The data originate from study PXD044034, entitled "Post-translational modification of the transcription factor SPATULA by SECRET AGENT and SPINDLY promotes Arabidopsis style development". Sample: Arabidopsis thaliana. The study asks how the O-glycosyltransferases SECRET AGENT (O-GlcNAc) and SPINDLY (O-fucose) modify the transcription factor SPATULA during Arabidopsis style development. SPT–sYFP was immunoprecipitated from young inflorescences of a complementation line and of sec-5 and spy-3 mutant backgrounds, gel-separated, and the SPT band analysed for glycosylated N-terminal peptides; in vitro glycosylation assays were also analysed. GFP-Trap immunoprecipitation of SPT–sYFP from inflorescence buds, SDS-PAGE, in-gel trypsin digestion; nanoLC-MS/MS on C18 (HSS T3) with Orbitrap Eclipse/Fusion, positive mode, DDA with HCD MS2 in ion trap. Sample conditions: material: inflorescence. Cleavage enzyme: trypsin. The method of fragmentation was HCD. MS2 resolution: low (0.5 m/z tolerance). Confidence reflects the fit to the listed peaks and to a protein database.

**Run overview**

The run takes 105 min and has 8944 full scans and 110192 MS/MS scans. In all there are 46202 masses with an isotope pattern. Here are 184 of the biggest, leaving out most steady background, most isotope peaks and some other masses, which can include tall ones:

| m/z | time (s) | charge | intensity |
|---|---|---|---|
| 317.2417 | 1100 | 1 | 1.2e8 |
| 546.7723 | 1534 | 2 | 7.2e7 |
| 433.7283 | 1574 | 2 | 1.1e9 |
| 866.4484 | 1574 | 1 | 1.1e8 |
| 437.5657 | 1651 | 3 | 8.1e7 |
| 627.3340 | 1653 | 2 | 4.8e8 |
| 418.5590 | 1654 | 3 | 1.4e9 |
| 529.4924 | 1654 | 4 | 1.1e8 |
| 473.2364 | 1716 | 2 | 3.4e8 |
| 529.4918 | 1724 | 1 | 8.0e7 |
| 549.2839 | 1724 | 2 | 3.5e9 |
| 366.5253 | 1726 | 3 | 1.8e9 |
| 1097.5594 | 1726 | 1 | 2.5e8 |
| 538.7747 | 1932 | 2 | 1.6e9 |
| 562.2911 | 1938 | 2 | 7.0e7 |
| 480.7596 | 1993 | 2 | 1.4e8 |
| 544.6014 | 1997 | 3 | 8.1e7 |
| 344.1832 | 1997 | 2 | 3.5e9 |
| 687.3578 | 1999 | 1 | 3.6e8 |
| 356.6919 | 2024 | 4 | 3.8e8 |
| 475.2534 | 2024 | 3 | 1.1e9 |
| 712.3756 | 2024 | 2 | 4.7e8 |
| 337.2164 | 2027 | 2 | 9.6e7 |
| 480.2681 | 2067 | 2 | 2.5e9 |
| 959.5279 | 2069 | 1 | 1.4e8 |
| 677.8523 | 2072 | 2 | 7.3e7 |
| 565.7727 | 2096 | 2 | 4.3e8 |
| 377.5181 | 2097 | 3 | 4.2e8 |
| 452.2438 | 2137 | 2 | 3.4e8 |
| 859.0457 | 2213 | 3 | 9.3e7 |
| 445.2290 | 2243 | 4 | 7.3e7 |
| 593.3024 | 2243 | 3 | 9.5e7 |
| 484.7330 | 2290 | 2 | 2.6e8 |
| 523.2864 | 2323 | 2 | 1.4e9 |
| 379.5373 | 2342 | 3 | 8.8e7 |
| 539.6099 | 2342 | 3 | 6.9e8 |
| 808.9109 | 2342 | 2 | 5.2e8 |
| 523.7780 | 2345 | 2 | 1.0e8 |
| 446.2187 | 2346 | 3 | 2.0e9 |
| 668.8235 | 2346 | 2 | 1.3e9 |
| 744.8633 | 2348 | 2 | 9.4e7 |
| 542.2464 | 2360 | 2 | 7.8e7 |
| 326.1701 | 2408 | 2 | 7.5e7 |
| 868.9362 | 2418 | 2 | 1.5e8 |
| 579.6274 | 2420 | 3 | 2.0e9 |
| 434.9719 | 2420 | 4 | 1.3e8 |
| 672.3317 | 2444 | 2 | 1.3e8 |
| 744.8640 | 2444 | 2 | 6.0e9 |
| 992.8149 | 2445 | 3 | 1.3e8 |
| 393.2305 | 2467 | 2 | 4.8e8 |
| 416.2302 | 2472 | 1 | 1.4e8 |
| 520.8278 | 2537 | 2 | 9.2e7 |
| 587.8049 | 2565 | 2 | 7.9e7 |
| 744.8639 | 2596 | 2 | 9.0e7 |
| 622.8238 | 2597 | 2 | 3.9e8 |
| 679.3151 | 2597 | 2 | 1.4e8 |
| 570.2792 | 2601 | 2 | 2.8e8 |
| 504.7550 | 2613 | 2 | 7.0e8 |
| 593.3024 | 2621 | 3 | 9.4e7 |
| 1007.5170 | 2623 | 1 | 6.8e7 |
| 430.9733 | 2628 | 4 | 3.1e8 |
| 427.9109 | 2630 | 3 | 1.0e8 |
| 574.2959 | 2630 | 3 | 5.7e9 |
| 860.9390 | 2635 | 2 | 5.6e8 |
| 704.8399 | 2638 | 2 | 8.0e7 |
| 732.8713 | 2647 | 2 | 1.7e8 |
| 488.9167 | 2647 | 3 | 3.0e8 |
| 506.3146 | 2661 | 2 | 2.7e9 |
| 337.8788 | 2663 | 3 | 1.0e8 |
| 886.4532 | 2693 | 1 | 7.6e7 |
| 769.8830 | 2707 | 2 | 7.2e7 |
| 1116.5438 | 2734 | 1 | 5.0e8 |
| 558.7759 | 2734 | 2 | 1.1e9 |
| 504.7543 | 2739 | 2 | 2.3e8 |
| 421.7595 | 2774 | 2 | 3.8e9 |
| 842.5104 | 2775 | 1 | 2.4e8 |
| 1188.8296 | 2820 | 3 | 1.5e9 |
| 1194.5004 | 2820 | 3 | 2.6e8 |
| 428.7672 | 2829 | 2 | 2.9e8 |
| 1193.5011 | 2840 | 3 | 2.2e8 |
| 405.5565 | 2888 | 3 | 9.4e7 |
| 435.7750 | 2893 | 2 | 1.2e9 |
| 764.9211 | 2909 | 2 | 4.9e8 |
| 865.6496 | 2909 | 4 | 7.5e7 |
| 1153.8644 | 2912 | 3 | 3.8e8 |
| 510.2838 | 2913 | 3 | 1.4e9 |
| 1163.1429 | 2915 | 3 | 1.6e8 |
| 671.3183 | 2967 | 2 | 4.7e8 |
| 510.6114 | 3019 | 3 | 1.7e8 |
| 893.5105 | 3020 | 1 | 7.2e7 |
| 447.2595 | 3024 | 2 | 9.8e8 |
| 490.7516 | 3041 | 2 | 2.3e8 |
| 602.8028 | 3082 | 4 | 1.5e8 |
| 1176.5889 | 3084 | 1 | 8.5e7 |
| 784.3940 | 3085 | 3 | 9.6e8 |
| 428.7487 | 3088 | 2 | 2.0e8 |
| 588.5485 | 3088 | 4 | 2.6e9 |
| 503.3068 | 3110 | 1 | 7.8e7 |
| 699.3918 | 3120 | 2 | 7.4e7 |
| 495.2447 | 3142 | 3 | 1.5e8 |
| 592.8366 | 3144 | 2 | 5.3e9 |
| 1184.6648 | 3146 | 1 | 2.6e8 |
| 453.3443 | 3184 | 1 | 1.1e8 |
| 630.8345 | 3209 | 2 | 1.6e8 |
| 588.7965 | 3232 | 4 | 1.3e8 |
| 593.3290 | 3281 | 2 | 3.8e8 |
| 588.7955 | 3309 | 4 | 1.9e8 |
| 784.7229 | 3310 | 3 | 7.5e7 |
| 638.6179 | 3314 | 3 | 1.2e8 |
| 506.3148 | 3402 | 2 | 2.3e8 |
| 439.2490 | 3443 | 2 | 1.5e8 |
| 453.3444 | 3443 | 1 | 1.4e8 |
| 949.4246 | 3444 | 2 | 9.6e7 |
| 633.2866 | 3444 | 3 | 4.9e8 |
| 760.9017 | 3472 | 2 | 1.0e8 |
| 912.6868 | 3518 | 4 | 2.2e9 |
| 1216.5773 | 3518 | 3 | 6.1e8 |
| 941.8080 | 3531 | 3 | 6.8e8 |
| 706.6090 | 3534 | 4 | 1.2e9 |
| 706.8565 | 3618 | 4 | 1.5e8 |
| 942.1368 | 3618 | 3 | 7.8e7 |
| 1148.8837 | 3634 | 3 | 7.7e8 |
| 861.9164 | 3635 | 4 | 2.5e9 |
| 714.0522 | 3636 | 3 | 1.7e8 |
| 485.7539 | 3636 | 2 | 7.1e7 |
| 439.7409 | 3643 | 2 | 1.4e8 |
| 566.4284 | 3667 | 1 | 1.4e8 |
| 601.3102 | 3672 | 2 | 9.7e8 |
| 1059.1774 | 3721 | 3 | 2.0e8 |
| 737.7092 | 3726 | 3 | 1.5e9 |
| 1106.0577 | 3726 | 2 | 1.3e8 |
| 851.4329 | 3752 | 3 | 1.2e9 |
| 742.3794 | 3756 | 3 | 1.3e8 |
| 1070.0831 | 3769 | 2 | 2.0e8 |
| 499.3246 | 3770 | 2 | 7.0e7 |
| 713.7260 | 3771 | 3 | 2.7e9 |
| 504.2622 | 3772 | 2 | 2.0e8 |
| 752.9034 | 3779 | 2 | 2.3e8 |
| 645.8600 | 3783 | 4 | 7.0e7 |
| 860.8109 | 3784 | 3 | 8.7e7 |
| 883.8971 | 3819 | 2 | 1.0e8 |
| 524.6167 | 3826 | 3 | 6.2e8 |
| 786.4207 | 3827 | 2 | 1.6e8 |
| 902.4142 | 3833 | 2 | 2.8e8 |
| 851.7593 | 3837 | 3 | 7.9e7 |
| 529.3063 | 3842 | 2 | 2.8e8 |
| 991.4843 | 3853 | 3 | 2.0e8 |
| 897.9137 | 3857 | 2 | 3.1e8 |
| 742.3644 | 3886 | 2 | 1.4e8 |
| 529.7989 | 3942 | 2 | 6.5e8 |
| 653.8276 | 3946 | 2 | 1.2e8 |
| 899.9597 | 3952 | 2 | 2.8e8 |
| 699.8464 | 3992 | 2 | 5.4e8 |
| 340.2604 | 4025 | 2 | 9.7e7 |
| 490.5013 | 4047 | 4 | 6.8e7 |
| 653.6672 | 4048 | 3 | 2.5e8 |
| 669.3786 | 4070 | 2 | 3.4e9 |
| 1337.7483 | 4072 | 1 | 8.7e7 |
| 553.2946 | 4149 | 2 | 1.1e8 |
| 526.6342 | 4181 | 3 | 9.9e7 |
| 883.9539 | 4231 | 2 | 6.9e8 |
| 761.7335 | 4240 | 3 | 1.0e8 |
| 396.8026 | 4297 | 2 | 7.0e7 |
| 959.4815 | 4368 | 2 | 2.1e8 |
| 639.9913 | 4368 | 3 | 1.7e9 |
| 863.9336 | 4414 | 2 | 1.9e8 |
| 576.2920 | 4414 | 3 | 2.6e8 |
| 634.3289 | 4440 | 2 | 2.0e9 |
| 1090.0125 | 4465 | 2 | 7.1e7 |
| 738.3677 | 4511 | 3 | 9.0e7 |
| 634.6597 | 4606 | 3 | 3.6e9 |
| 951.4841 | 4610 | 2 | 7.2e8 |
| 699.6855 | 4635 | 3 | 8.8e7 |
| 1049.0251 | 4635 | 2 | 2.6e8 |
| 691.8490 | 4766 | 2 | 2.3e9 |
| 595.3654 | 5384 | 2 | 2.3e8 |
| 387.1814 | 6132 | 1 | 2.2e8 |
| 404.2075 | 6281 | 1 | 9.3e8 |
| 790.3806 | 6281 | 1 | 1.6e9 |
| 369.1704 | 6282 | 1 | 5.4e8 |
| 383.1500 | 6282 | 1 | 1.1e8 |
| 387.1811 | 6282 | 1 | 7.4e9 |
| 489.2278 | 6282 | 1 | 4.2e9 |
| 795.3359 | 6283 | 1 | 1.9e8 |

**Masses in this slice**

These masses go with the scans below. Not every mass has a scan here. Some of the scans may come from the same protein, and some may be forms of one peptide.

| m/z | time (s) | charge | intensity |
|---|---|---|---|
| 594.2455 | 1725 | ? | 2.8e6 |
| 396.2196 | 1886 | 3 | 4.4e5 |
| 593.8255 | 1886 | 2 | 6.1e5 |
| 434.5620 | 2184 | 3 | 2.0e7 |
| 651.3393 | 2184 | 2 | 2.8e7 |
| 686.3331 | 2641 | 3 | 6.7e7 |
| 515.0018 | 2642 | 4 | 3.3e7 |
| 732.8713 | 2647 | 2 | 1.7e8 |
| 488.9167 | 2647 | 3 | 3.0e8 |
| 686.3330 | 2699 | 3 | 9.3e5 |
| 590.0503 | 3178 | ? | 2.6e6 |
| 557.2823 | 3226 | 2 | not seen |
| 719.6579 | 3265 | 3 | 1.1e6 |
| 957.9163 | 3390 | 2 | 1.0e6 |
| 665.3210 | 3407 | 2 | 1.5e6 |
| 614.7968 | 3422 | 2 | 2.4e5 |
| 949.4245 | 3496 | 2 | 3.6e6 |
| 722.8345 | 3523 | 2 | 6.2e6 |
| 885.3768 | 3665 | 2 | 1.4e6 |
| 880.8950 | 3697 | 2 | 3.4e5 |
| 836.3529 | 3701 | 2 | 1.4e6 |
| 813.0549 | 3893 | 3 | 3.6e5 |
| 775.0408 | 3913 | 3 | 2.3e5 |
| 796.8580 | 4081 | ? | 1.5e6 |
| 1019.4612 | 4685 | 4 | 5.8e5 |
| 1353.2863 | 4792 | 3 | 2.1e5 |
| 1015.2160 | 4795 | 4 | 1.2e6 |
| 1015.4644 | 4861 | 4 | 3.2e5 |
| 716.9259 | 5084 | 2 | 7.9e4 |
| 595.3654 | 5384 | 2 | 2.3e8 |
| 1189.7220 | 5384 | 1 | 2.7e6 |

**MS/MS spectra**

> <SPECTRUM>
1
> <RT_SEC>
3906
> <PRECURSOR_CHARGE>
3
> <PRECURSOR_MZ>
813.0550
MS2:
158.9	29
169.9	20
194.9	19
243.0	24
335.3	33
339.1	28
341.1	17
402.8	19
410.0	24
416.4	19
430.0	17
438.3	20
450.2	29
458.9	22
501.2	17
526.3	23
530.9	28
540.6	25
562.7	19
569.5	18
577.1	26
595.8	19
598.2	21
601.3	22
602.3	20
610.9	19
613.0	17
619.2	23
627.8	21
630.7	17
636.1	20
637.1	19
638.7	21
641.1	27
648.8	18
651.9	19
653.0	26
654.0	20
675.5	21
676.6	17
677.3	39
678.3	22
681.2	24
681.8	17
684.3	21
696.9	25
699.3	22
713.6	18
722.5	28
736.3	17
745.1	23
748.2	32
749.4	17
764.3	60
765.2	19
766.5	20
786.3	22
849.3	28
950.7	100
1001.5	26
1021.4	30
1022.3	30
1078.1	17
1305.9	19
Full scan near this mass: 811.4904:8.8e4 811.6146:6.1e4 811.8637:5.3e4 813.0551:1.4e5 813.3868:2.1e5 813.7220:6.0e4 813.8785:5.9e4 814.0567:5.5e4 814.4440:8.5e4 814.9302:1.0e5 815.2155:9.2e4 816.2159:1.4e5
Best candidate: NKGETAM[+15.9949]TINGPWAWSNIDTSK [firm, 99%]
Source protein: Maltose/maltodextrin-binding periplasmic protein (malE, P0AEX9, Escherichia coli)
Peak identities:
335.3,y3
450.2,y4
677.3,y6
339.1,y6(2+)
764.3,y7
950.7,y8
1021.4,y9
653.0,y11(2+)
681.2,y12(2+)
243.0,b2
601.3,b6
748.2,b7
849.3,b8
158.9,immonium W
678.3,y6 iso1
765.2,y7 iso1

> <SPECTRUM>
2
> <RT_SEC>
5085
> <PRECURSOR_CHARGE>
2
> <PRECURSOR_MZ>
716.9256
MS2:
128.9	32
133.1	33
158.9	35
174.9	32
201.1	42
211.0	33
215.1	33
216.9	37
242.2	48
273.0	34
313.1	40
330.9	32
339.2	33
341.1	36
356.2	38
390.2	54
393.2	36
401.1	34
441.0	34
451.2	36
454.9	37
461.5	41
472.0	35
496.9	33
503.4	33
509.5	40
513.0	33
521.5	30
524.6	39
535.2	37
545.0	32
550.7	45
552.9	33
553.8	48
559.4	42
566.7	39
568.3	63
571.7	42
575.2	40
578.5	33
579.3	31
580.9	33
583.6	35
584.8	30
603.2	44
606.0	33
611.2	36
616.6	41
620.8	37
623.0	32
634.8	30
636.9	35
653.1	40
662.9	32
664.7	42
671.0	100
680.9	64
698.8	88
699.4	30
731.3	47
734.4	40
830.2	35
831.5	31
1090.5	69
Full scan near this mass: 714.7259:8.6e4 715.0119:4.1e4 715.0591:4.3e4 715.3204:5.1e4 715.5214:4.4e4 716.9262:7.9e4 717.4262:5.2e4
Best candidate: AGLTFLVDLIKN[+0.9840]K [speculative, 25%]
Source protein: Maltose/maltodextrin-binding periplasmic protein (malE, P0AEX9, Escherichia coli), if the peptide is right
Peak identities:
390.2,y3
503.4,y4
731.3,y6
830.2,y7
1090.5,y9
653.1,y11(2+)
128.9,b2
242.2,b3
603.2,b6

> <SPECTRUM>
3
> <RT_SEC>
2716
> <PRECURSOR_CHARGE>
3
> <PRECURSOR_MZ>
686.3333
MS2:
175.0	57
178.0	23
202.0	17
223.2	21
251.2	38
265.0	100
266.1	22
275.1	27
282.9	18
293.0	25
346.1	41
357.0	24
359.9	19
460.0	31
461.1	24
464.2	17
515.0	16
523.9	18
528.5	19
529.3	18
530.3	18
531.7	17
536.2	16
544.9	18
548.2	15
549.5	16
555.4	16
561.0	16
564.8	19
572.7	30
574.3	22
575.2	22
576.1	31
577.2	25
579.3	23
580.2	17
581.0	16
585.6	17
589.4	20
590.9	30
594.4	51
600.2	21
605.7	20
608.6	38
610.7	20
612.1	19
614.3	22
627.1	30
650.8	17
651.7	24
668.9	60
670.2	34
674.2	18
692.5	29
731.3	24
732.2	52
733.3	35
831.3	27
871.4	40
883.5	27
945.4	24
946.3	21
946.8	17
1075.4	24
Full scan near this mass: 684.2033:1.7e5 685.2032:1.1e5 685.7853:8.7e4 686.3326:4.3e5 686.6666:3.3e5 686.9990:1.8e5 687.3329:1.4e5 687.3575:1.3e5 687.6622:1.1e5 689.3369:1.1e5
Best candidate: YEN[+0.9840]GKYDIKDVGVDNAGAK [tentative, 55%] or YENGKYDIKDVGVDN[+0.9840]AGAK [speculative, 30%]
Source protein: Maltose/maltodextrin-binding periplasmic protein (malE, P0AEX9, Escherichia coli)
Peak identities (top candidate):
275.1,y3
346.1,y4
674.2,y7
731.3,y8
945.4,y10
293.0,b2
871.4,b7
614.3,b10(2+)
692.5,b12(2+)
265.0,a2

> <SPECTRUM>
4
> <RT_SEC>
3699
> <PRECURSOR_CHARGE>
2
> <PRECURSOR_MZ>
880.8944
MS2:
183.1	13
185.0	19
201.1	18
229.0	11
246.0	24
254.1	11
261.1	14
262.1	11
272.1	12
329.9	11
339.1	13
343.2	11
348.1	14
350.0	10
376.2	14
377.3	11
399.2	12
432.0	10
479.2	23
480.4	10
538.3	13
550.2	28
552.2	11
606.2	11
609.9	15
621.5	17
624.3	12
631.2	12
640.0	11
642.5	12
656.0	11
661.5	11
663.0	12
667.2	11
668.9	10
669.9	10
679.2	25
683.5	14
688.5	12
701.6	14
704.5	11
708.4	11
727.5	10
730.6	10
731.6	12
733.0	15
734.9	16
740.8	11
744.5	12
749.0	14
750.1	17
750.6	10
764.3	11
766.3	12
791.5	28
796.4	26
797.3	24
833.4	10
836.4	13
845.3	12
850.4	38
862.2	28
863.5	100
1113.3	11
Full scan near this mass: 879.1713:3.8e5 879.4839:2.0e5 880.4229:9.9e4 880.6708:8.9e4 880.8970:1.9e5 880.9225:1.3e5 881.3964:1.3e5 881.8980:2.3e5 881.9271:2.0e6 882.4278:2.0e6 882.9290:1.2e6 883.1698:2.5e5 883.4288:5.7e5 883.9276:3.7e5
Best candidate: MNADTDYSIAEAAFNK [firm, 99%]
Source protein: Maltose/maltodextrin-binding periplasmic protein (malE, P0AEX9, Escherichia coli)
Peak identities:
261.1,y2
479.2,y4
550.2,y5
679.2,y6
863.5,y8
1113.3,y10
246.0,b2
432.0,b4
229.0,b2-NH3
631.2,b6-NH3

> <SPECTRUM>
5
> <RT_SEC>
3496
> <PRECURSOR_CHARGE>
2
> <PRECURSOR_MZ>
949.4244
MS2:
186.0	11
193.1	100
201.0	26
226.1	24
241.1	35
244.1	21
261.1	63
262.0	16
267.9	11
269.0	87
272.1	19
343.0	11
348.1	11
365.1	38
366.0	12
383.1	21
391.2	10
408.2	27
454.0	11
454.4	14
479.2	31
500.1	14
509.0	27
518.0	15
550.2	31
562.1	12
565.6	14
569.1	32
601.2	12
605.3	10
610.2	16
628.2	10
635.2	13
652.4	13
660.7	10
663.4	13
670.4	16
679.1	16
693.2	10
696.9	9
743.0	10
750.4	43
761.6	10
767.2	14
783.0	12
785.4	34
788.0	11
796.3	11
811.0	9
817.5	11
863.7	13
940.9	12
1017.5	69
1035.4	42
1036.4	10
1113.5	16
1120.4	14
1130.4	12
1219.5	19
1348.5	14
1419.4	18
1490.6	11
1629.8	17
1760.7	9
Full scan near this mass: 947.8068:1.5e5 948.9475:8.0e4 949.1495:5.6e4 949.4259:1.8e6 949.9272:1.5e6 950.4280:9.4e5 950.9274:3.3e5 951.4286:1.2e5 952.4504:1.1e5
Against scan 4, this peptide measures about 137.06 Da heavier. The peaks in common include that scan's y2, y4, y5 and y10. Moved by the same mass: that scan's b2 to 383.1 (b3 here), b4 to 569.1 (b5 here).
Best candidate: HMNADTDYSIAEAAFNK [firm, 99%]
Source protein: Maltose/maltodextrin-binding periplasmic protein (malE, P0AEX9, Escherichia coli)
Peak identities:
261.1,y2
408.2,y3
479.2,y4
550.2,y5
750.4,y7
1113.5,y10
1629.8,y15
1760.7,y16
269.0,b2
383.1,b3
569.1,b5
670.4,b6
785.4,b7
1035.4,b9
1219.5,b11
1348.5,b12
1490.6,b14
244.1,y2-NH3
391.2,y3-NH3
365.1,b3-H2O
767.2,b7-H2O
1130.4,b10-H2O
241.1,a2
366.0,b3-H2O iso1
1036.4,b9 iso1

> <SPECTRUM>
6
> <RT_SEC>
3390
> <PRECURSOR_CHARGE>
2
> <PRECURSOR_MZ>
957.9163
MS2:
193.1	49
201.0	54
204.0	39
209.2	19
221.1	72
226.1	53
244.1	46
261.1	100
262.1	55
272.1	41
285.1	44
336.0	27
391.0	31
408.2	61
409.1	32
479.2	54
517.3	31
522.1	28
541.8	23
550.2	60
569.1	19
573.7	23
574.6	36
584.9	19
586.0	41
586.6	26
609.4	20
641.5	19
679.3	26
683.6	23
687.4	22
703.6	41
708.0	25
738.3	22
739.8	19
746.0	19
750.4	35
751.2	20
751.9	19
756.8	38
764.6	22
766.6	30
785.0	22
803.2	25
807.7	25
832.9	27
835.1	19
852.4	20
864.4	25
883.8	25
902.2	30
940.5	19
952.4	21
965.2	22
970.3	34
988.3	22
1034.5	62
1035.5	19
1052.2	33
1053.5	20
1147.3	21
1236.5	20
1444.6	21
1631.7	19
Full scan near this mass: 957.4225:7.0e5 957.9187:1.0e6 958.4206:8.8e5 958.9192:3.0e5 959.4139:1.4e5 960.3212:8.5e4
Relative to scan 5, this peptide measures about 16.98 Da heavier. Shared peaks include that scan's y2, y3, y4, y5 and y7. Shifted by that mass: scan 5's b5 to 586.0, b6 to 687.4, b9 to 1052.2, b11 to 1236.5.
Best candidate: HM[+15.9949]N[+0.9840]ADTDYSIAEAAFNK [good, 95%]
Source protein: Maltose/maltodextrin-binding periplasmic protein (malE, P0AEX9, Escherichia coli)
Peak identities:
261.1,y2
408.2,y3
479.2,y4
550.2,y5
679.3,y6
750.4,y7
1444.6,y13
285.1,b2
586.0,b5
687.4,b6
965.2,b8
1052.2,b9
1236.5,b11
244.1,y2-NH3
569.1,b5-NH3
751.2,y7 iso1

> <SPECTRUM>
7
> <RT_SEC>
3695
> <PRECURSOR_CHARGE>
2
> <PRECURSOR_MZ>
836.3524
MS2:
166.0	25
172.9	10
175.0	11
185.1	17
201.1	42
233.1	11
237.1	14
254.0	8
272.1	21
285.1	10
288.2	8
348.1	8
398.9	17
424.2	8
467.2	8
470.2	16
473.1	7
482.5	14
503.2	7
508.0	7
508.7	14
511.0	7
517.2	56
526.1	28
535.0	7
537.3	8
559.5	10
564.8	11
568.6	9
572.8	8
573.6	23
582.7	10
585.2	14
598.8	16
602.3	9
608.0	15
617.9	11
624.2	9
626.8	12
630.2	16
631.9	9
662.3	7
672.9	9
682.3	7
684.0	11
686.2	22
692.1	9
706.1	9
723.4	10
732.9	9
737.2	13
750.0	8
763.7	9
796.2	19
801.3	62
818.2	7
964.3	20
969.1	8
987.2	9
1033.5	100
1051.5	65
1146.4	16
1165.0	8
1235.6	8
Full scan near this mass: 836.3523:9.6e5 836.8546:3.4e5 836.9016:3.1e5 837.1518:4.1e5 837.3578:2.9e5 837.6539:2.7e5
Best candidate: HM[+15.9949]NADTDYSIAEAAF [firm, 98%]
Source protein: Maltose/maltodextrin-binding periplasmic protein (malE, P0AEX9, Escherichia coli)
Peak identities:
166.0,y1
237.1,y2
285.1,b2
470.2,b4
585.2,b5
686.2,b6
801.3,b7
964.3,b8
1051.5,b9
582.7,b10(2+)
1235.6,b11
1033.5,b9-H2O
517.2,b9-H2O(2+)
1146.4,b10-H2O

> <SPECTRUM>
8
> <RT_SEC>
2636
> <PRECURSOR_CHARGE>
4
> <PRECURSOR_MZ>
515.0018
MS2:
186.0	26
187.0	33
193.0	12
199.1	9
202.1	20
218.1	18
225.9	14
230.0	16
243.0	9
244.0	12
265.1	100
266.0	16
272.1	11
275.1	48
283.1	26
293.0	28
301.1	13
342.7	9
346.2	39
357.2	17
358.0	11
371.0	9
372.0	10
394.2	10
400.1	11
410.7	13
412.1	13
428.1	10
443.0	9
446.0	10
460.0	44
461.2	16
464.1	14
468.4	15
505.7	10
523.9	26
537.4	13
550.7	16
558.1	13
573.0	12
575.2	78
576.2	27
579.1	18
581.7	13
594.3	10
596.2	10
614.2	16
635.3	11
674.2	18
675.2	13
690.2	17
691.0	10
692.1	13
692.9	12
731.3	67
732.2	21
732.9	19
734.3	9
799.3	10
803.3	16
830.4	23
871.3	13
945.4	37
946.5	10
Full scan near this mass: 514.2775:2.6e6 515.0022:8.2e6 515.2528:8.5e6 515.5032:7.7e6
Best candidate: YEN[+0.9840]GKYDIKDVGVDNAGAK [good, 90%]
Source protein: Maltose/maltodextrin-binding periplasmic protein (malE, P0AEX9, Escherichia coli)
Peak identities:
218.1,y2
275.1,y3
346.2,y4
460.0,y5
575.2,y6
674.2,y7
731.3,y8
830.4,y9
945.4,y10
537.4,y11(2+)
594.3,y12(2+)
293.0,b2
871.3,b7
799.3,b14(2+)
265.1,a2
614.2,b10(2+) or b17(3+)
732.9,y14(2+) or b13-H2O(2+)
461.2,y5 iso1
576.2,y6 iso1
732.2,y8 iso1
946.5,y10 iso1

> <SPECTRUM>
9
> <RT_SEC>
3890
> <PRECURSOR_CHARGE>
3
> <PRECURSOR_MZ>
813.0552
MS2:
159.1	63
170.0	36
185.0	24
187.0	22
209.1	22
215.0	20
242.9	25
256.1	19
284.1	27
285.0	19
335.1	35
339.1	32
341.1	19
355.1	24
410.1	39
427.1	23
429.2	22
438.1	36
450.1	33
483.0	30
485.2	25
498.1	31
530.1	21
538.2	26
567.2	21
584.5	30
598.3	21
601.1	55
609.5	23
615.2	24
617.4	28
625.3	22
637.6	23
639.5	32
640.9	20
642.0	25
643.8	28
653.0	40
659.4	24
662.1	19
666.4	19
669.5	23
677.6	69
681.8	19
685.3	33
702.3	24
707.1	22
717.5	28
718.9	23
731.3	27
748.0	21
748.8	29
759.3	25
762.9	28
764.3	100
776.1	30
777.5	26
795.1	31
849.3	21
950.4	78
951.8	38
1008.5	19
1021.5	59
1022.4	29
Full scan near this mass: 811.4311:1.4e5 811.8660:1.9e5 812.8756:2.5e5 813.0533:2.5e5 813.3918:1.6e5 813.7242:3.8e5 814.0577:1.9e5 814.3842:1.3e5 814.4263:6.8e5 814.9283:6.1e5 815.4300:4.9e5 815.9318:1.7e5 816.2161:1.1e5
The same precursor as scan 1 and at about the same time. Shared peaks include that scan's b8, y3, y4, y6(2+), y7, y8, y9 and y11(2+).
Best candidate: NKGETAM[+15.9949]TINGPWAWSNIDTSK [firm, 99%]
Source protein: Maltose/maltodextrin-binding periplasmic protein (malE, P0AEX9, Escherichia coli)
Peak identities:
335.1,y3
450.1,y4
339.1,y6(2+)
764.3,y7
950.4,y8
1021.5,y9
653.0,y11(2+)
795.1,y14(2+)
242.9,b2
429.2,b4
530.1,b5
601.1,b6
849.3,b8
567.2,b11(2+)
731.3,b7-NH3
215.0,a2 or b4(2+)
159.1,immonium W
1022.4,y9 iso1

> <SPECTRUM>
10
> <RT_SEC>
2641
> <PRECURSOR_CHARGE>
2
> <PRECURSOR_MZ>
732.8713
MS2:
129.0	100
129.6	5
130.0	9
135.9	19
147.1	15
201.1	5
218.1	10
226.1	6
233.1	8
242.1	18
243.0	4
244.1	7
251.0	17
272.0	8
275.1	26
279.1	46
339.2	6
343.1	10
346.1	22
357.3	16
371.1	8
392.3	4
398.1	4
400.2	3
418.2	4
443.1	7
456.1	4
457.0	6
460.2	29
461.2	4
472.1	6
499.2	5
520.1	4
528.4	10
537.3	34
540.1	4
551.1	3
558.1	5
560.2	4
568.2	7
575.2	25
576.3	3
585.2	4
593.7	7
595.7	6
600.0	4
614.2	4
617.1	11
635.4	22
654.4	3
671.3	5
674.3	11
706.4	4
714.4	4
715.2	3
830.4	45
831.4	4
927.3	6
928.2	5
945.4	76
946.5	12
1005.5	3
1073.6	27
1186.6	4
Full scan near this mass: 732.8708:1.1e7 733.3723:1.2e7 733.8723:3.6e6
Relative to scan 8, the neutral mass is about 592.25 Da lighter. Recurring here: scan 8's y3, y4, y5, y6, y7, y9, y10 and y11(2+). Shifted by that mass: that scan's b7 to 279.1 (b2 here).
Best candidate: YDIKDVGVDNAGAK [firm, 99%]
Source protein: Maltose/maltodextrin-binding periplasmic protein (malE, P0AEX9, Escherichia coli)
Peak identities:
147.1,y1
218.1,y2
275.1,y3
346.1,y4
460.2,y5
575.2,y6
674.3,y7
830.4,y9
945.4,y10
1073.6,y11
537.3,y11(2+)
1186.6,y12
279.1,b2
392.3,b3
520.1,b4
635.4,b5
1005.5,b9
129.0,y1-H2O
201.1,y2-NH3
443.1,y5-NH3
714.4,y8-NH3
357.3,y8-H2O(2+)
927.3,y10-H2O
528.4,y11-H2O(2+)
617.1,b5-H2O
251.0,a2
706.4,a6
461.2,y5 iso1
576.3,y6 iso1
831.4,y9 iso1
946.5,y10 iso1

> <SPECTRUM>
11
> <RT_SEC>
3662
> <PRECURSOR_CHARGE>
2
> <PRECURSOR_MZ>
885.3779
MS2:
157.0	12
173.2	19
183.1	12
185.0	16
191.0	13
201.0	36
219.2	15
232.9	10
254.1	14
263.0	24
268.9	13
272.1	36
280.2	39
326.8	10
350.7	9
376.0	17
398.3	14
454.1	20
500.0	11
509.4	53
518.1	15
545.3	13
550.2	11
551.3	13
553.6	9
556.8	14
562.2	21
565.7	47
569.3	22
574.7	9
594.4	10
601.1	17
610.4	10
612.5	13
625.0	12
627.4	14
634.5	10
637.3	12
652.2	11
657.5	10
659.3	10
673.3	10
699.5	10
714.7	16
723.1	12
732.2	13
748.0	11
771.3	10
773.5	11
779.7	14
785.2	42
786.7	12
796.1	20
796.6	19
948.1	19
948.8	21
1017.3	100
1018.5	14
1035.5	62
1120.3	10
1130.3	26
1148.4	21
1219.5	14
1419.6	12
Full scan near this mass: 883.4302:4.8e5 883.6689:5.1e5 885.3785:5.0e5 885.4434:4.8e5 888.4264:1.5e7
Compared with scan 5, the neutral mass is about 128.09 Da lighter. Recurring here: scan 5's b2, b5, b7, b9 and b11. Shifted by that mass: that scan's y3 to 280.2 (y2 here).
Best candidate: HMNADTDYSIAEAAFN [firm, 99%]
Source protein: Maltose/maltodextrin-binding periplasmic protein (malE, P0AEX9, Escherichia coli)
Peak identities:
280.2,y2
551.3,y5
268.9,b2
454.1,b4
569.3,b5
785.2,b7
1035.5,b9
1148.4,b10
1219.5,b11
610.4,b11(2+)
1419.6,b13
263.0,y2-NH3
652.2,b6-H2O
1017.3,b9-H2O
509.4,b9-H2O(2+)
1130.3,b10-H2O
1018.5,b9-H2O iso1

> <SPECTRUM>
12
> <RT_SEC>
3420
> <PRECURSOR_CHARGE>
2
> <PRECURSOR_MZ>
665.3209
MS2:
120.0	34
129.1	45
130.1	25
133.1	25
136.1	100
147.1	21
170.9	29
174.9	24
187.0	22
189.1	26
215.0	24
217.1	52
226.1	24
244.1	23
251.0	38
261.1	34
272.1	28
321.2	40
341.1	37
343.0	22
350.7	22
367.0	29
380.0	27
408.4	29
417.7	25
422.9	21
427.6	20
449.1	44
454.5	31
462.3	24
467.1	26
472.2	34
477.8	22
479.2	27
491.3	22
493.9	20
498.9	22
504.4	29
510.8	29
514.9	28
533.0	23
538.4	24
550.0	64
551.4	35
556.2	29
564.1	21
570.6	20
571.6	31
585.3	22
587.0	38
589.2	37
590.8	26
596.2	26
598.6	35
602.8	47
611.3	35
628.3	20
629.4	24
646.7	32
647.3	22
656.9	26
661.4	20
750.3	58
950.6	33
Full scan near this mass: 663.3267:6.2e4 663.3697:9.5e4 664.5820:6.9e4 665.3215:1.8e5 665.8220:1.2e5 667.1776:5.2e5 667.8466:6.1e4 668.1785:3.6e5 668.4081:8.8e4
Against scan 4, the neutral mass is about 431.15 Da lighter. The peaks in common include scan 4's y2, y4 and y5.
Best candidate: TDYSIAEAAFNK [firm, 99%]
Source protein: Maltose/maltodextrin-binding periplasmic protein (malE, P0AEX9, Escherichia coli)
Peak identities:
147.1,y1
261.1,y2
408.4,y3
479.2,y4
550.0,y5
750.3,y7
950.6,y9
217.1,b2
380.0,b3
467.1,b4
129.1,y1-H2O
244.1,y2-NH3
449.1,b4-H2O
189.1,a2
120.0,immonium F
136.1,immonium Y

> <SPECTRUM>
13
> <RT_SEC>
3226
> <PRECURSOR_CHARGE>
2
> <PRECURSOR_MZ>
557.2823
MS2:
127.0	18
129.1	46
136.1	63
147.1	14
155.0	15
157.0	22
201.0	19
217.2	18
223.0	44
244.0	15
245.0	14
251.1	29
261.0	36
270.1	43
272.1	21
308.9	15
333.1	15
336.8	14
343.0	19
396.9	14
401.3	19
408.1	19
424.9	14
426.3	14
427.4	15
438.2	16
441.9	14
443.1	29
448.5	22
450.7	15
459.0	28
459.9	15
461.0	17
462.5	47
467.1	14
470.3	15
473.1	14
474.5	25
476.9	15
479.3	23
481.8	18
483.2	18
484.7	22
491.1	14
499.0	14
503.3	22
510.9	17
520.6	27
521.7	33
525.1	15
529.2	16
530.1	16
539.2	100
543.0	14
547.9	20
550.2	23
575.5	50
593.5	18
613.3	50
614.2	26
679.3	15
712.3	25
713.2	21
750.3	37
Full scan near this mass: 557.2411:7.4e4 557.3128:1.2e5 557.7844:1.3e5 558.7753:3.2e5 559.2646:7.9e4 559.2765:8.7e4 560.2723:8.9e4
Relative to scan 12, the neutral mass is about 216.08 Da lighter. The peaks in common include that scan's y1, y2, y3, y4, y5 and y7. Shifted by that mass: that scan's b4 to 251.1 (b2 here).
Best candidate: YSIAEAAFNK [firm, 99%]
Source protein: Maltose/maltodextrin-binding periplasmic protein (malE, P0AEX9, Escherichia coli)
Peak identities:
147.1,y1
261.0,y2
408.1,y3
479.3,y4
550.2,y5
679.3,y6
750.3,y7
251.1,b2
129.1,y1-H2O
223.0,a2

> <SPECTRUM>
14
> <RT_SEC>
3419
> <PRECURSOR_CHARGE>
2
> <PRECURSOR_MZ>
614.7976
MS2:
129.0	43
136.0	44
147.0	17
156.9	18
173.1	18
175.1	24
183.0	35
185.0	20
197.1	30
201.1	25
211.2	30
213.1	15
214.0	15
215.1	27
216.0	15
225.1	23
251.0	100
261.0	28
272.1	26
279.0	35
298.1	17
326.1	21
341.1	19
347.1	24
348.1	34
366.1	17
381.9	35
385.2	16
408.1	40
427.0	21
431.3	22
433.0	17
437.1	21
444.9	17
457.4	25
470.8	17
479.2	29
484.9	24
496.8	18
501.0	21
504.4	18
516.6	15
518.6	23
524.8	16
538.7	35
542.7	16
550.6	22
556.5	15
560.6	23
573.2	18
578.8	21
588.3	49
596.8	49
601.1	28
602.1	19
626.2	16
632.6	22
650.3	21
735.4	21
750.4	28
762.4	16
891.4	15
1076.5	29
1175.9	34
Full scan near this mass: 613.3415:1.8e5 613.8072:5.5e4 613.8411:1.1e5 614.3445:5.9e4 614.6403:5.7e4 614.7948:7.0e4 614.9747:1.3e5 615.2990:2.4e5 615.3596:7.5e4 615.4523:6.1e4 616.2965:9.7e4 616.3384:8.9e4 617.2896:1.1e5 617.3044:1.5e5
Against scan 12, the neutral mass is about 101.05 Da lighter. Recurring here: scan 12's y1 and y3. Shifted by that mass: scan 12's b3 to 279.0 (b2 here), b4 to 366.1 (b3 here).
Best candidate: DYSIAEAAFNK [firm, 99%]
Source protein: Maltose/maltodextrin-binding periplasmic protein (malE, P0AEX9, Escherichia coli)
Peak identities:
147.0,y1
408.1,y3
279.0,b2
366.1,b3
129.0,y1-H2O
348.1,b3-H2O
251.0,a2
261.0,b2-H2O or y2
479.2,b4 or y4
136.0,immonium Y

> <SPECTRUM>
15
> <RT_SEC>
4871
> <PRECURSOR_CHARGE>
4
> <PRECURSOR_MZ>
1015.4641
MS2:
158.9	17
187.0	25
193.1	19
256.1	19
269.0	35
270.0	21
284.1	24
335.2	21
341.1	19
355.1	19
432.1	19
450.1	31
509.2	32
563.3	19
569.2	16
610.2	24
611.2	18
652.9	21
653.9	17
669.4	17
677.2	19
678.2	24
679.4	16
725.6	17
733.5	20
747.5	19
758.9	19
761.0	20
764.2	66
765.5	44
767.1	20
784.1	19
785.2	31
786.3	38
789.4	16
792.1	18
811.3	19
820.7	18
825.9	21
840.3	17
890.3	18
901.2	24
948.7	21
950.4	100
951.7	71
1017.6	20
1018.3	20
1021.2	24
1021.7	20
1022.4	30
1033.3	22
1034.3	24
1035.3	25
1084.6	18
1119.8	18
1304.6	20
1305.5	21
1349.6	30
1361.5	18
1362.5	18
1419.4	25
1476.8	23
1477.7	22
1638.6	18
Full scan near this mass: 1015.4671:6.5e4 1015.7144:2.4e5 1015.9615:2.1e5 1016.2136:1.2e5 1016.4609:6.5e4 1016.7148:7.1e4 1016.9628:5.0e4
Compared with scan 5, the neutral mass is about 2160.99 Da heavier. Shared peaks include that scan's b2, b5, b7 and b9.
Best candidate: HMNADTDYSIAEAAFNKGETAMTIN[+0.9840]GPWAWSNIDTSK [fair, 70%] or HMNADTDYSIAEAAFN[+0.9840]KGETAMTINGPWAWSNIDTSK [speculative, 10%] or HMNADTDYSIAEAAFNKGETAMTINGPWAWSNIDTSK picked at isotope +1 [speculative, 10%]
Source protein: Maltose/maltodextrin-binding periplasmic protein (malE, P0AEX9, Escherichia coli)
Peak identities (top candidate):
335.2,y3
450.1,y4
563.3,y5
677.2,y6
764.2,y7
950.4,y8
1304.6,y11
652.9,y11(2+)
1361.5,y12
269.0,b2
569.2,b5
785.2,b7
1035.3,b9
610.2,b11(2+)
1419.4,b13
1033.3,b19(2+)
1119.8,b21(2+)
1349.6,b25(2+)
432.1,y4-H2O
1018.3,b9-NH3
509.2,b9-H2O(2+)
355.1,a3
1362.5,y12 iso1

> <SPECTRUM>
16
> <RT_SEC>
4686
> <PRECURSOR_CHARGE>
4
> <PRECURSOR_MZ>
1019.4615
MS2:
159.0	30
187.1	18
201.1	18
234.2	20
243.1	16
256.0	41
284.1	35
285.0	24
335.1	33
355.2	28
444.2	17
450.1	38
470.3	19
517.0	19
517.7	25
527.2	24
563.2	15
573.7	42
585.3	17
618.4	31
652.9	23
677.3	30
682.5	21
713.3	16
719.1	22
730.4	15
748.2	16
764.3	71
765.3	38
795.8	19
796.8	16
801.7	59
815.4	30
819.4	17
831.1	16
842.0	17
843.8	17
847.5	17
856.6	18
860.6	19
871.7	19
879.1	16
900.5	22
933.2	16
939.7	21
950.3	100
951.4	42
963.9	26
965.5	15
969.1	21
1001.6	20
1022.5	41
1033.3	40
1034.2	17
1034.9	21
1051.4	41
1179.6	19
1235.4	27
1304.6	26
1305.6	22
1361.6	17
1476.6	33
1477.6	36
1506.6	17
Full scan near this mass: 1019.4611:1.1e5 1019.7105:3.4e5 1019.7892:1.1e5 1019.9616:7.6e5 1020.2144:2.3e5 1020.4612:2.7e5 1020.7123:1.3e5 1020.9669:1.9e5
Relative to scan 9, the neutral mass is about 1637.67 Da heavier. Recurring here: that scan's y3, y4, y7, y8 and y11(2+).
Best candidate: HM[+15.9949]NADTDYSIAEAAFNKGETAMTIN[+0.9840]GPWAWSNIDTSK [good, 85%]
Source protein: Maltose/maltodextrin-binding periplasmic protein (malE, P0AEX9, Escherichia coli)
Peak identities:
234.2,y2
335.1,y3
450.1,y4
563.2,y5
677.3,y6
764.3,y7
950.3,y8
1304.6,y11
652.9,y11(2+)
1361.6,y12
1476.6,y13
585.3,b5
1051.4,b9
1235.4,b11
618.4,b11(2+)
1506.6,b14
1033.3,b9-H2O
795.8,b22(3+) or y14(2+)
159.0,immonium W
765.3,y7 iso1
951.4,y8 iso1
1305.6,y11 iso1
1477.6,y13 iso1

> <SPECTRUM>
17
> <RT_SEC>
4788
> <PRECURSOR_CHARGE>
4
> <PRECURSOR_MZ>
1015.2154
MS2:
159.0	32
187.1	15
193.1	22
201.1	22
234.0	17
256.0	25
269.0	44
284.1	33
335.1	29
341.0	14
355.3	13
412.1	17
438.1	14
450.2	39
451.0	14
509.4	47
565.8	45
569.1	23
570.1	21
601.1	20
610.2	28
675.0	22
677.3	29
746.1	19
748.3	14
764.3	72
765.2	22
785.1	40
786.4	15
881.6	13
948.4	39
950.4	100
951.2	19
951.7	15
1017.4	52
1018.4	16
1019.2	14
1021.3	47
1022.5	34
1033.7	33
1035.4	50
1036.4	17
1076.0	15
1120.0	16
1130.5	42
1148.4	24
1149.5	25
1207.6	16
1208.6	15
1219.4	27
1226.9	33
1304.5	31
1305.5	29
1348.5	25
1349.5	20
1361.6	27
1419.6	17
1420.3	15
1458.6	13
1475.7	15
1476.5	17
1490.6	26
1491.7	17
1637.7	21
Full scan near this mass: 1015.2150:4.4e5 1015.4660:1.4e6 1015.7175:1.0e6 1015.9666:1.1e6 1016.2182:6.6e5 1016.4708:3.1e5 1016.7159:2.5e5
Compared with scan 5, the neutral mass is about 2160.00 Da heavier. The peaks in common include scan 5's b2, b5, b7, b9, b11, b12 and b14.
Best candidate: HMNADTDYSIAEAAFNKGETAMTINGPWAWSNIDTSK [firm, 99%]
Source protein: Maltose/maltodextrin-binding periplasmic protein (malE, P0AEX9, Escherichia coli)
Peak identities:
234.0,y2
335.1,y3
450.2,y4
677.3,y6
764.3,y7
950.4,y8
1021.3,y9
1207.6,y10
1304.5,y11
1361.6,y12
1475.7,y13
1130.5,y31(3+)
269.0,b2
569.1,b5
785.1,b7
948.4,b8
1035.4,b9
1148.4,b10
1219.4,b11
610.2,b11(2+)
1348.5,b12
675.0,b12(2+)
1419.6,b13
1490.6,b14
1033.7,b19(2+)
1120.0,b21(2+)
1458.6,y13-NH3
1017.4,b9-H2O
1637.7,b15 or y30(2+)
159.0,immonium W
765.2,y7 iso1
1018.4,b9-H2O iso1
1036.4,b9 iso1
1305.5,y11 iso1
1349.5,b12 iso1
1476.5,y13 iso1
1491.7,b14 iso1

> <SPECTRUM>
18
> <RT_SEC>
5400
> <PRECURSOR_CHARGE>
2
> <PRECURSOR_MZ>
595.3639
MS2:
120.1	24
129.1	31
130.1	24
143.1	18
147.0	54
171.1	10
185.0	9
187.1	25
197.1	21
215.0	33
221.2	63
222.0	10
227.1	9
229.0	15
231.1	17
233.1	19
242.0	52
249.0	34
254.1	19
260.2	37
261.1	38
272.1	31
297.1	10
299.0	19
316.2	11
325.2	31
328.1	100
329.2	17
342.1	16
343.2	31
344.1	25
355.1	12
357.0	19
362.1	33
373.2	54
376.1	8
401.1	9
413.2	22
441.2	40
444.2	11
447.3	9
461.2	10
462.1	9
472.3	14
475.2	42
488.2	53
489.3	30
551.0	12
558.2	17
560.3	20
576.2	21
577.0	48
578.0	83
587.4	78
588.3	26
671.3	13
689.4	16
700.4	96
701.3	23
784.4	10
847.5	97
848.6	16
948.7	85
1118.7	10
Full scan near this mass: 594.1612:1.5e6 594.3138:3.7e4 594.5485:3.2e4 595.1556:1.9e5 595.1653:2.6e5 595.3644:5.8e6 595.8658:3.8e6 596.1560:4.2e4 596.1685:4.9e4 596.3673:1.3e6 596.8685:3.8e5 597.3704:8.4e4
Best candidate: AGLTFLVDLIK [firm, 99%]
Source protein: Maltose/maltodextrin-binding periplasmic protein (malE, P0AEX9, Escherichia coli)
Peak identities:
147.0,y1
260.2,y2
373.2,y3
488.2,y4
587.4,y5
700.4,y6
847.5,y7
1118.7,y10
242.0,b3
343.2,b4
325.2,b4-H2O
129.1,b2 or y1-H2O
120.1,immonium F
588.3,y5 iso1
701.3,y6 iso1
848.6,y7 iso1

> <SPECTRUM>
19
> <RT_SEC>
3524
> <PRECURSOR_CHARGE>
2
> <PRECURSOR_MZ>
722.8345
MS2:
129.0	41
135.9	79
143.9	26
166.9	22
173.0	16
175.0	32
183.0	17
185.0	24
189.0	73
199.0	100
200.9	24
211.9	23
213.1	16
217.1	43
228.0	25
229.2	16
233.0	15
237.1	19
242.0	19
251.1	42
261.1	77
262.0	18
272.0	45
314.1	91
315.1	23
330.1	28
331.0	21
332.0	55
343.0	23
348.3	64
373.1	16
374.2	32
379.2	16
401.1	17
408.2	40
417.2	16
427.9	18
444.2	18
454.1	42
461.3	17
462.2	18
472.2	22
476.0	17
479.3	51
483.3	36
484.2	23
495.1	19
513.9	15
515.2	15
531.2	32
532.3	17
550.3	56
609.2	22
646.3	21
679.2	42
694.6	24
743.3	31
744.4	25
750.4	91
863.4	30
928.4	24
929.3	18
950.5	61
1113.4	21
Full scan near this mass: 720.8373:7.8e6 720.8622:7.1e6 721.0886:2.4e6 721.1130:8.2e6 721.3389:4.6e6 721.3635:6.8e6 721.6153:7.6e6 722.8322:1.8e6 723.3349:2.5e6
Compared with scan 12, this peptide measures about 115.03 Da heavier. Shared peaks include scan 12's y2, y3, y4, y5, y7 and y9. Shifted by that mass: that scan's b2 to 332.0 (b3 here), b3 to 495.1 (b4 here).
Best candidate: DTDYSIAEAAFNK [firm, 99%]
Source protein: Maltose/maltodextrin-binding periplasmic protein (malE, P0AEX9, Escherichia coli)
Peak identities:
261.1,y2
408.2,y3
479.3,y4
550.3,y5
679.2,y6
750.4,y7
863.4,y8
950.5,y9
476.0,y9(2+)
1113.4,y10
217.1,b2
332.0,b3
495.1,b4
129.0,y1-H2O
461.3,y4-H2O
462.2,y4-NH3
199.0,b2-H2O
314.1,b3-H2O
189.0,a2
135.9,immonium Y

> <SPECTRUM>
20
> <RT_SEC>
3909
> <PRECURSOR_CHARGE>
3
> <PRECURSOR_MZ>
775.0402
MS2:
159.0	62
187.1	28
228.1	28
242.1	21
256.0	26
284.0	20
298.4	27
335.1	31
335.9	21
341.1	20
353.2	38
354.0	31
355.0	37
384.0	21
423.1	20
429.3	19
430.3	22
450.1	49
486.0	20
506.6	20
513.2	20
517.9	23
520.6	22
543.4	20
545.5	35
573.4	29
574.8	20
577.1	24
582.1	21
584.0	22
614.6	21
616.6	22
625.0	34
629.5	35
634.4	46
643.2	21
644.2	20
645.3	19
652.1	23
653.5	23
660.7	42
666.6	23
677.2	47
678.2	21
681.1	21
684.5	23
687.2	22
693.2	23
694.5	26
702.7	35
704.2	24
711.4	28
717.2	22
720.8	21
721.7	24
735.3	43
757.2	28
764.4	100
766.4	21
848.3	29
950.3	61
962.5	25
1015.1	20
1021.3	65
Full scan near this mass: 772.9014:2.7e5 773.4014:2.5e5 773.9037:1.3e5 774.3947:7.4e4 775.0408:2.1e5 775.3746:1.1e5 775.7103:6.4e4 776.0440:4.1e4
Against scan 1, this peptide measures about 114.04 Da lighter. Recurring here: scan 1's y3, y4, y6, y7, y8 and y9. Shifted by that mass: that scan's b8 to 735.3 (b7 here).
Best candidate: KGETAM[+15.9949]TINGPWAWSNIDTSK [firm, 99%]
Source protein: Maltose/maltodextrin-binding periplasmic protein (malE, P0AEX9, Escherichia coli)
Peak identities:
335.1,y3
450.1,y4
677.2,y6
764.4,y7
950.3,y8
1021.3,y9
735.3,b7
848.3,b8
687.2,b13(2+)
717.2,b7-H2O
159.0,immonium W
678.2,y6 iso1

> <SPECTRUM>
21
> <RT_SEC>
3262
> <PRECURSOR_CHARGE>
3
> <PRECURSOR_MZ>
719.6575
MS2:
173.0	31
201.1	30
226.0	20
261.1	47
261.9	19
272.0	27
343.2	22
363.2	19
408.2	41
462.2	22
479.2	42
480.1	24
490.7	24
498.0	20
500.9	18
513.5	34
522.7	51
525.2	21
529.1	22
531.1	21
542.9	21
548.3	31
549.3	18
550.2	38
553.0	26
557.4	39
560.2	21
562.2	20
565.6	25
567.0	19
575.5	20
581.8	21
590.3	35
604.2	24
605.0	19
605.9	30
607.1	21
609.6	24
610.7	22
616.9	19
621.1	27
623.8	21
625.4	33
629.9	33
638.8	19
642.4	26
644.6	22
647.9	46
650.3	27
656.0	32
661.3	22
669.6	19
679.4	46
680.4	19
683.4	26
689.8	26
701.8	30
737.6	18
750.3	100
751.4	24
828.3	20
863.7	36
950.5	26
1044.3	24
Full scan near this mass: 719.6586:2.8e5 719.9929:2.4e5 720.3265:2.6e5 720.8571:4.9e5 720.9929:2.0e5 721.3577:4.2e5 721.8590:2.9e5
Relative to scan 6, the neutral mass is about 242.13 Da heavier. Shared peaks include that scan's y2, y3, y4, y5, y6 and y7. Shifted by that mass: that scan's b5 to 828.3 (b7 here).
Best candidate: NKHM[+15.9949]N[+0.9840]ADTDYSIAEAAFNK [fair, 65%] or N[+0.9840]KHM[+15.9949]NADTDYSIAEAAFNK [speculative, 30%]
Source protein: Maltose/maltodextrin-binding periplasmic protein (malE, P0AEX9, Escherichia coli)
Peak identities (top candidate):
261.1,y2
408.2,y3
479.2,y4
550.2,y5
679.4,y6
750.3,y7
950.5,y9
557.4,y10(2+)
828.3,b7
1044.3,b9
522.7,b9(2+)
604.2,b10(2+)
647.9,b11(2+)
462.2,y4-NH3
661.3,y6-H2O
363.2,b3-NH3
680.4,y6 iso1
751.4,y7 iso1

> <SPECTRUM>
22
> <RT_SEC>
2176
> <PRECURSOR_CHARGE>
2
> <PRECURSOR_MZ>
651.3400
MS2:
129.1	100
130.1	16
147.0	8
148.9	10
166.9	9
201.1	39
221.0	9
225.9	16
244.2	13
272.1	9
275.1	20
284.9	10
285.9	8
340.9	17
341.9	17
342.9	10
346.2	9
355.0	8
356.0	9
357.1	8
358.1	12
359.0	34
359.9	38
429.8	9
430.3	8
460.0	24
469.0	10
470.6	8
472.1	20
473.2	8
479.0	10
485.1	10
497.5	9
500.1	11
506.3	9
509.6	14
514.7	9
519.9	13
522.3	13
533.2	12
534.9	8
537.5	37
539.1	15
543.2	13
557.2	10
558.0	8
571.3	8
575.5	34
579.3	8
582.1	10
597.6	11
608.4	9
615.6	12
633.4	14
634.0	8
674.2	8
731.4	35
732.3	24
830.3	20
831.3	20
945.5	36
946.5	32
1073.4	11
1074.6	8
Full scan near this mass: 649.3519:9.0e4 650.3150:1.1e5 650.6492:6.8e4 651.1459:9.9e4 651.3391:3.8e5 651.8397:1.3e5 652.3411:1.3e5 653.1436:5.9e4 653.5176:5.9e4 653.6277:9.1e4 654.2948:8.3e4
Relative to scan 10, the neutral mass is about 163.06 Da lighter. Recurring here: that scan's y4, y5, y6, y7, y9, y10, y11 and y11(2+). Moved by the same mass: scan 10's b5 to 472.1 (b4 here).
Best candidate: DIKDVGVDNAGAK [firm, 99%]
Source protein: Maltose/maltodextrin-binding periplasmic protein (malE, P0AEX9, Escherichia coli)
Peak identities:
147.0,y1
275.1,y3
346.2,y4
460.0,y5
575.5,y6
674.2,y7
731.4,y8
830.3,y9
945.5,y10
1073.4,y11
537.5,y11(2+)
472.1,b4
571.3,b5
129.1,y1-H2O
557.2,y6-H2O
201.1,a2
543.2,a5
473.2,b4 iso1

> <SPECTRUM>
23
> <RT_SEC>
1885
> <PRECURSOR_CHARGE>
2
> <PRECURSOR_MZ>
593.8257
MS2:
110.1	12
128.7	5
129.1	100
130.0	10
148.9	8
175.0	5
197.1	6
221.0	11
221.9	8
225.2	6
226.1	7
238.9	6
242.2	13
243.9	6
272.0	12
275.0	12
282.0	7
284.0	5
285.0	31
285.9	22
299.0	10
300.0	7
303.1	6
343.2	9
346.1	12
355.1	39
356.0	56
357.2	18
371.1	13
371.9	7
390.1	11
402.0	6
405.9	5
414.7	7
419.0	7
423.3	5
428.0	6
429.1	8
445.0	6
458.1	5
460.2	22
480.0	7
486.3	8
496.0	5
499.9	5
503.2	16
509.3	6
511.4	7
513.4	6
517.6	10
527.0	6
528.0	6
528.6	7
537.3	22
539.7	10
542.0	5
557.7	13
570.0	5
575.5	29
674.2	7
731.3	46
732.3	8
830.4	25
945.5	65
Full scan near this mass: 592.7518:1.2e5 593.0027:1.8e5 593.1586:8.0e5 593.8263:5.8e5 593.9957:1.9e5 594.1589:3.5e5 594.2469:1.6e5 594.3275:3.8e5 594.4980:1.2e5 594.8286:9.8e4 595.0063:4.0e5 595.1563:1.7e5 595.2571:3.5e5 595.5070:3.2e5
Compared with scan 22, this peptide measures about 115.03 Da lighter. Recurring here: scan 22's y4, y5, y8, y9, y10 and y11(2+). Shifted by that mass: scan 22's b4 to 357.2 (b3 here).
Best candidate: IKDVGVDNAGAK [firm, 99%]
Source protein: Maltose/maltodextrin-binding periplasmic protein (malE, P0AEX9, Escherichia coli)
Peak identities:
346.1,y4
460.2,y5
731.3,y8
830.4,y9
945.5,y10
537.3,y11(2+)
242.2,b2
357.2,b3
129.1,y1-H2O
225.2,b2-NH3
732.3,y8 iso1

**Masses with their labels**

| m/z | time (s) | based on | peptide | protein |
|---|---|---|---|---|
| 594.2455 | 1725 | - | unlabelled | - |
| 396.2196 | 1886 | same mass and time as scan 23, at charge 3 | IKDVGVDNAGAK | malE |
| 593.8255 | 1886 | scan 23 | IKDVGVDNAGAK | malE |
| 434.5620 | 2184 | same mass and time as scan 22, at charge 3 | DIKDVGVDNAGAK | malE |
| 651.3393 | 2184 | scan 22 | DIKDVGVDNAGAK | malE |
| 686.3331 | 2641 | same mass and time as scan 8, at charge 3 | YEN[+0.9840]GKYDIKDVGVDNAGAK | malE |
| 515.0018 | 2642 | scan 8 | YEN[+0.9840]GKYDIKDVGVDNAGAK | malE |
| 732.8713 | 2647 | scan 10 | YDIKDVGVDNAGAK | malE |
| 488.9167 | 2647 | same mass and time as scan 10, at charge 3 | YDIKDVGVDNAGAK | malE |
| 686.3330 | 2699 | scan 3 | YEN[+0.9840]GKYDIKDVGVDNAGAK (site uncertain) | malE |
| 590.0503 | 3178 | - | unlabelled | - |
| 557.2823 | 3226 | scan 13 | YSIAEAAFNK | malE |
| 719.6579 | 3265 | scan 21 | NKHM[+15.9949]N[+0.9840]ADTDYSIAEAAFNK (site uncertain) | malE |
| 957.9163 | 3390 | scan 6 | HM[+15.9949]N[+0.9840]ADTDYSIAEAAFNK | malE |
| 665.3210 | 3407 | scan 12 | TDYSIAEAAFNK | malE |
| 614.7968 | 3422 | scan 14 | DYSIAEAAFNK | malE |
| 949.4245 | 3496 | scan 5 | HMNADTDYSIAEAAFNK | malE |
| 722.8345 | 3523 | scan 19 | DTDYSIAEAAFNK | malE |
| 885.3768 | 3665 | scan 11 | HMNADTDYSIAEAAFN | malE |
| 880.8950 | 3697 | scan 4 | MNADTDYSIAEAAFNK | malE |
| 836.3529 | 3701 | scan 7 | HM[+15.9949]NADTDYSIAEAAF | malE |
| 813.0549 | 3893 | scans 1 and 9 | NKGETAM[+15.9949]TINGPWAWSNIDTSK | malE |
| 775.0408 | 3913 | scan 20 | KGETAM[+15.9949]TINGPWAWSNIDTSK | malE |
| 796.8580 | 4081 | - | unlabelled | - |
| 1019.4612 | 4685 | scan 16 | HM[+15.9949]NADTDYSIAEAAFNKGETAMTIN[+0.9840]GPWAWSNIDTSK | malE |
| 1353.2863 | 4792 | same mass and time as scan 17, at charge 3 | HMNADTDYSIAEAAFNKGETAMTINGPWAWSNIDTSK | malE |
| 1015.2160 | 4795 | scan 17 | HMNADTDYSIAEAAFNKGETAMTINGPWAWSNIDTSK | malE |
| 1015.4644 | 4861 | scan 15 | HMNADTDYSIAEAAFNKGETAMTIN[+0.9840]GPWAWSNIDTSK (modification uncertain) | malE |
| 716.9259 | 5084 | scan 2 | AGLTFLVDLIKN[+0.9840]K (only a guess) | malE, if the peptide is right |
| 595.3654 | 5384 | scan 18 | AGLTFLVDLIK | malE |
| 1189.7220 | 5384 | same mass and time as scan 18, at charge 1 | AGLTFLVDLIK | malE |

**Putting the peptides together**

- Scans 1, 3, 4, 5, 6, 7, 8, 9, 10, 11, 12, 13, 14, 15, 16, 17, 18, 19, 20, 21, 22 and 23: 17 peptides of Maltose/maltodextrin-binding periplasmic protein (malE, P0AEX9, Escherichia coli). These scans cover residues 197-265 of its 396 residues. Scan 2 may belong here too.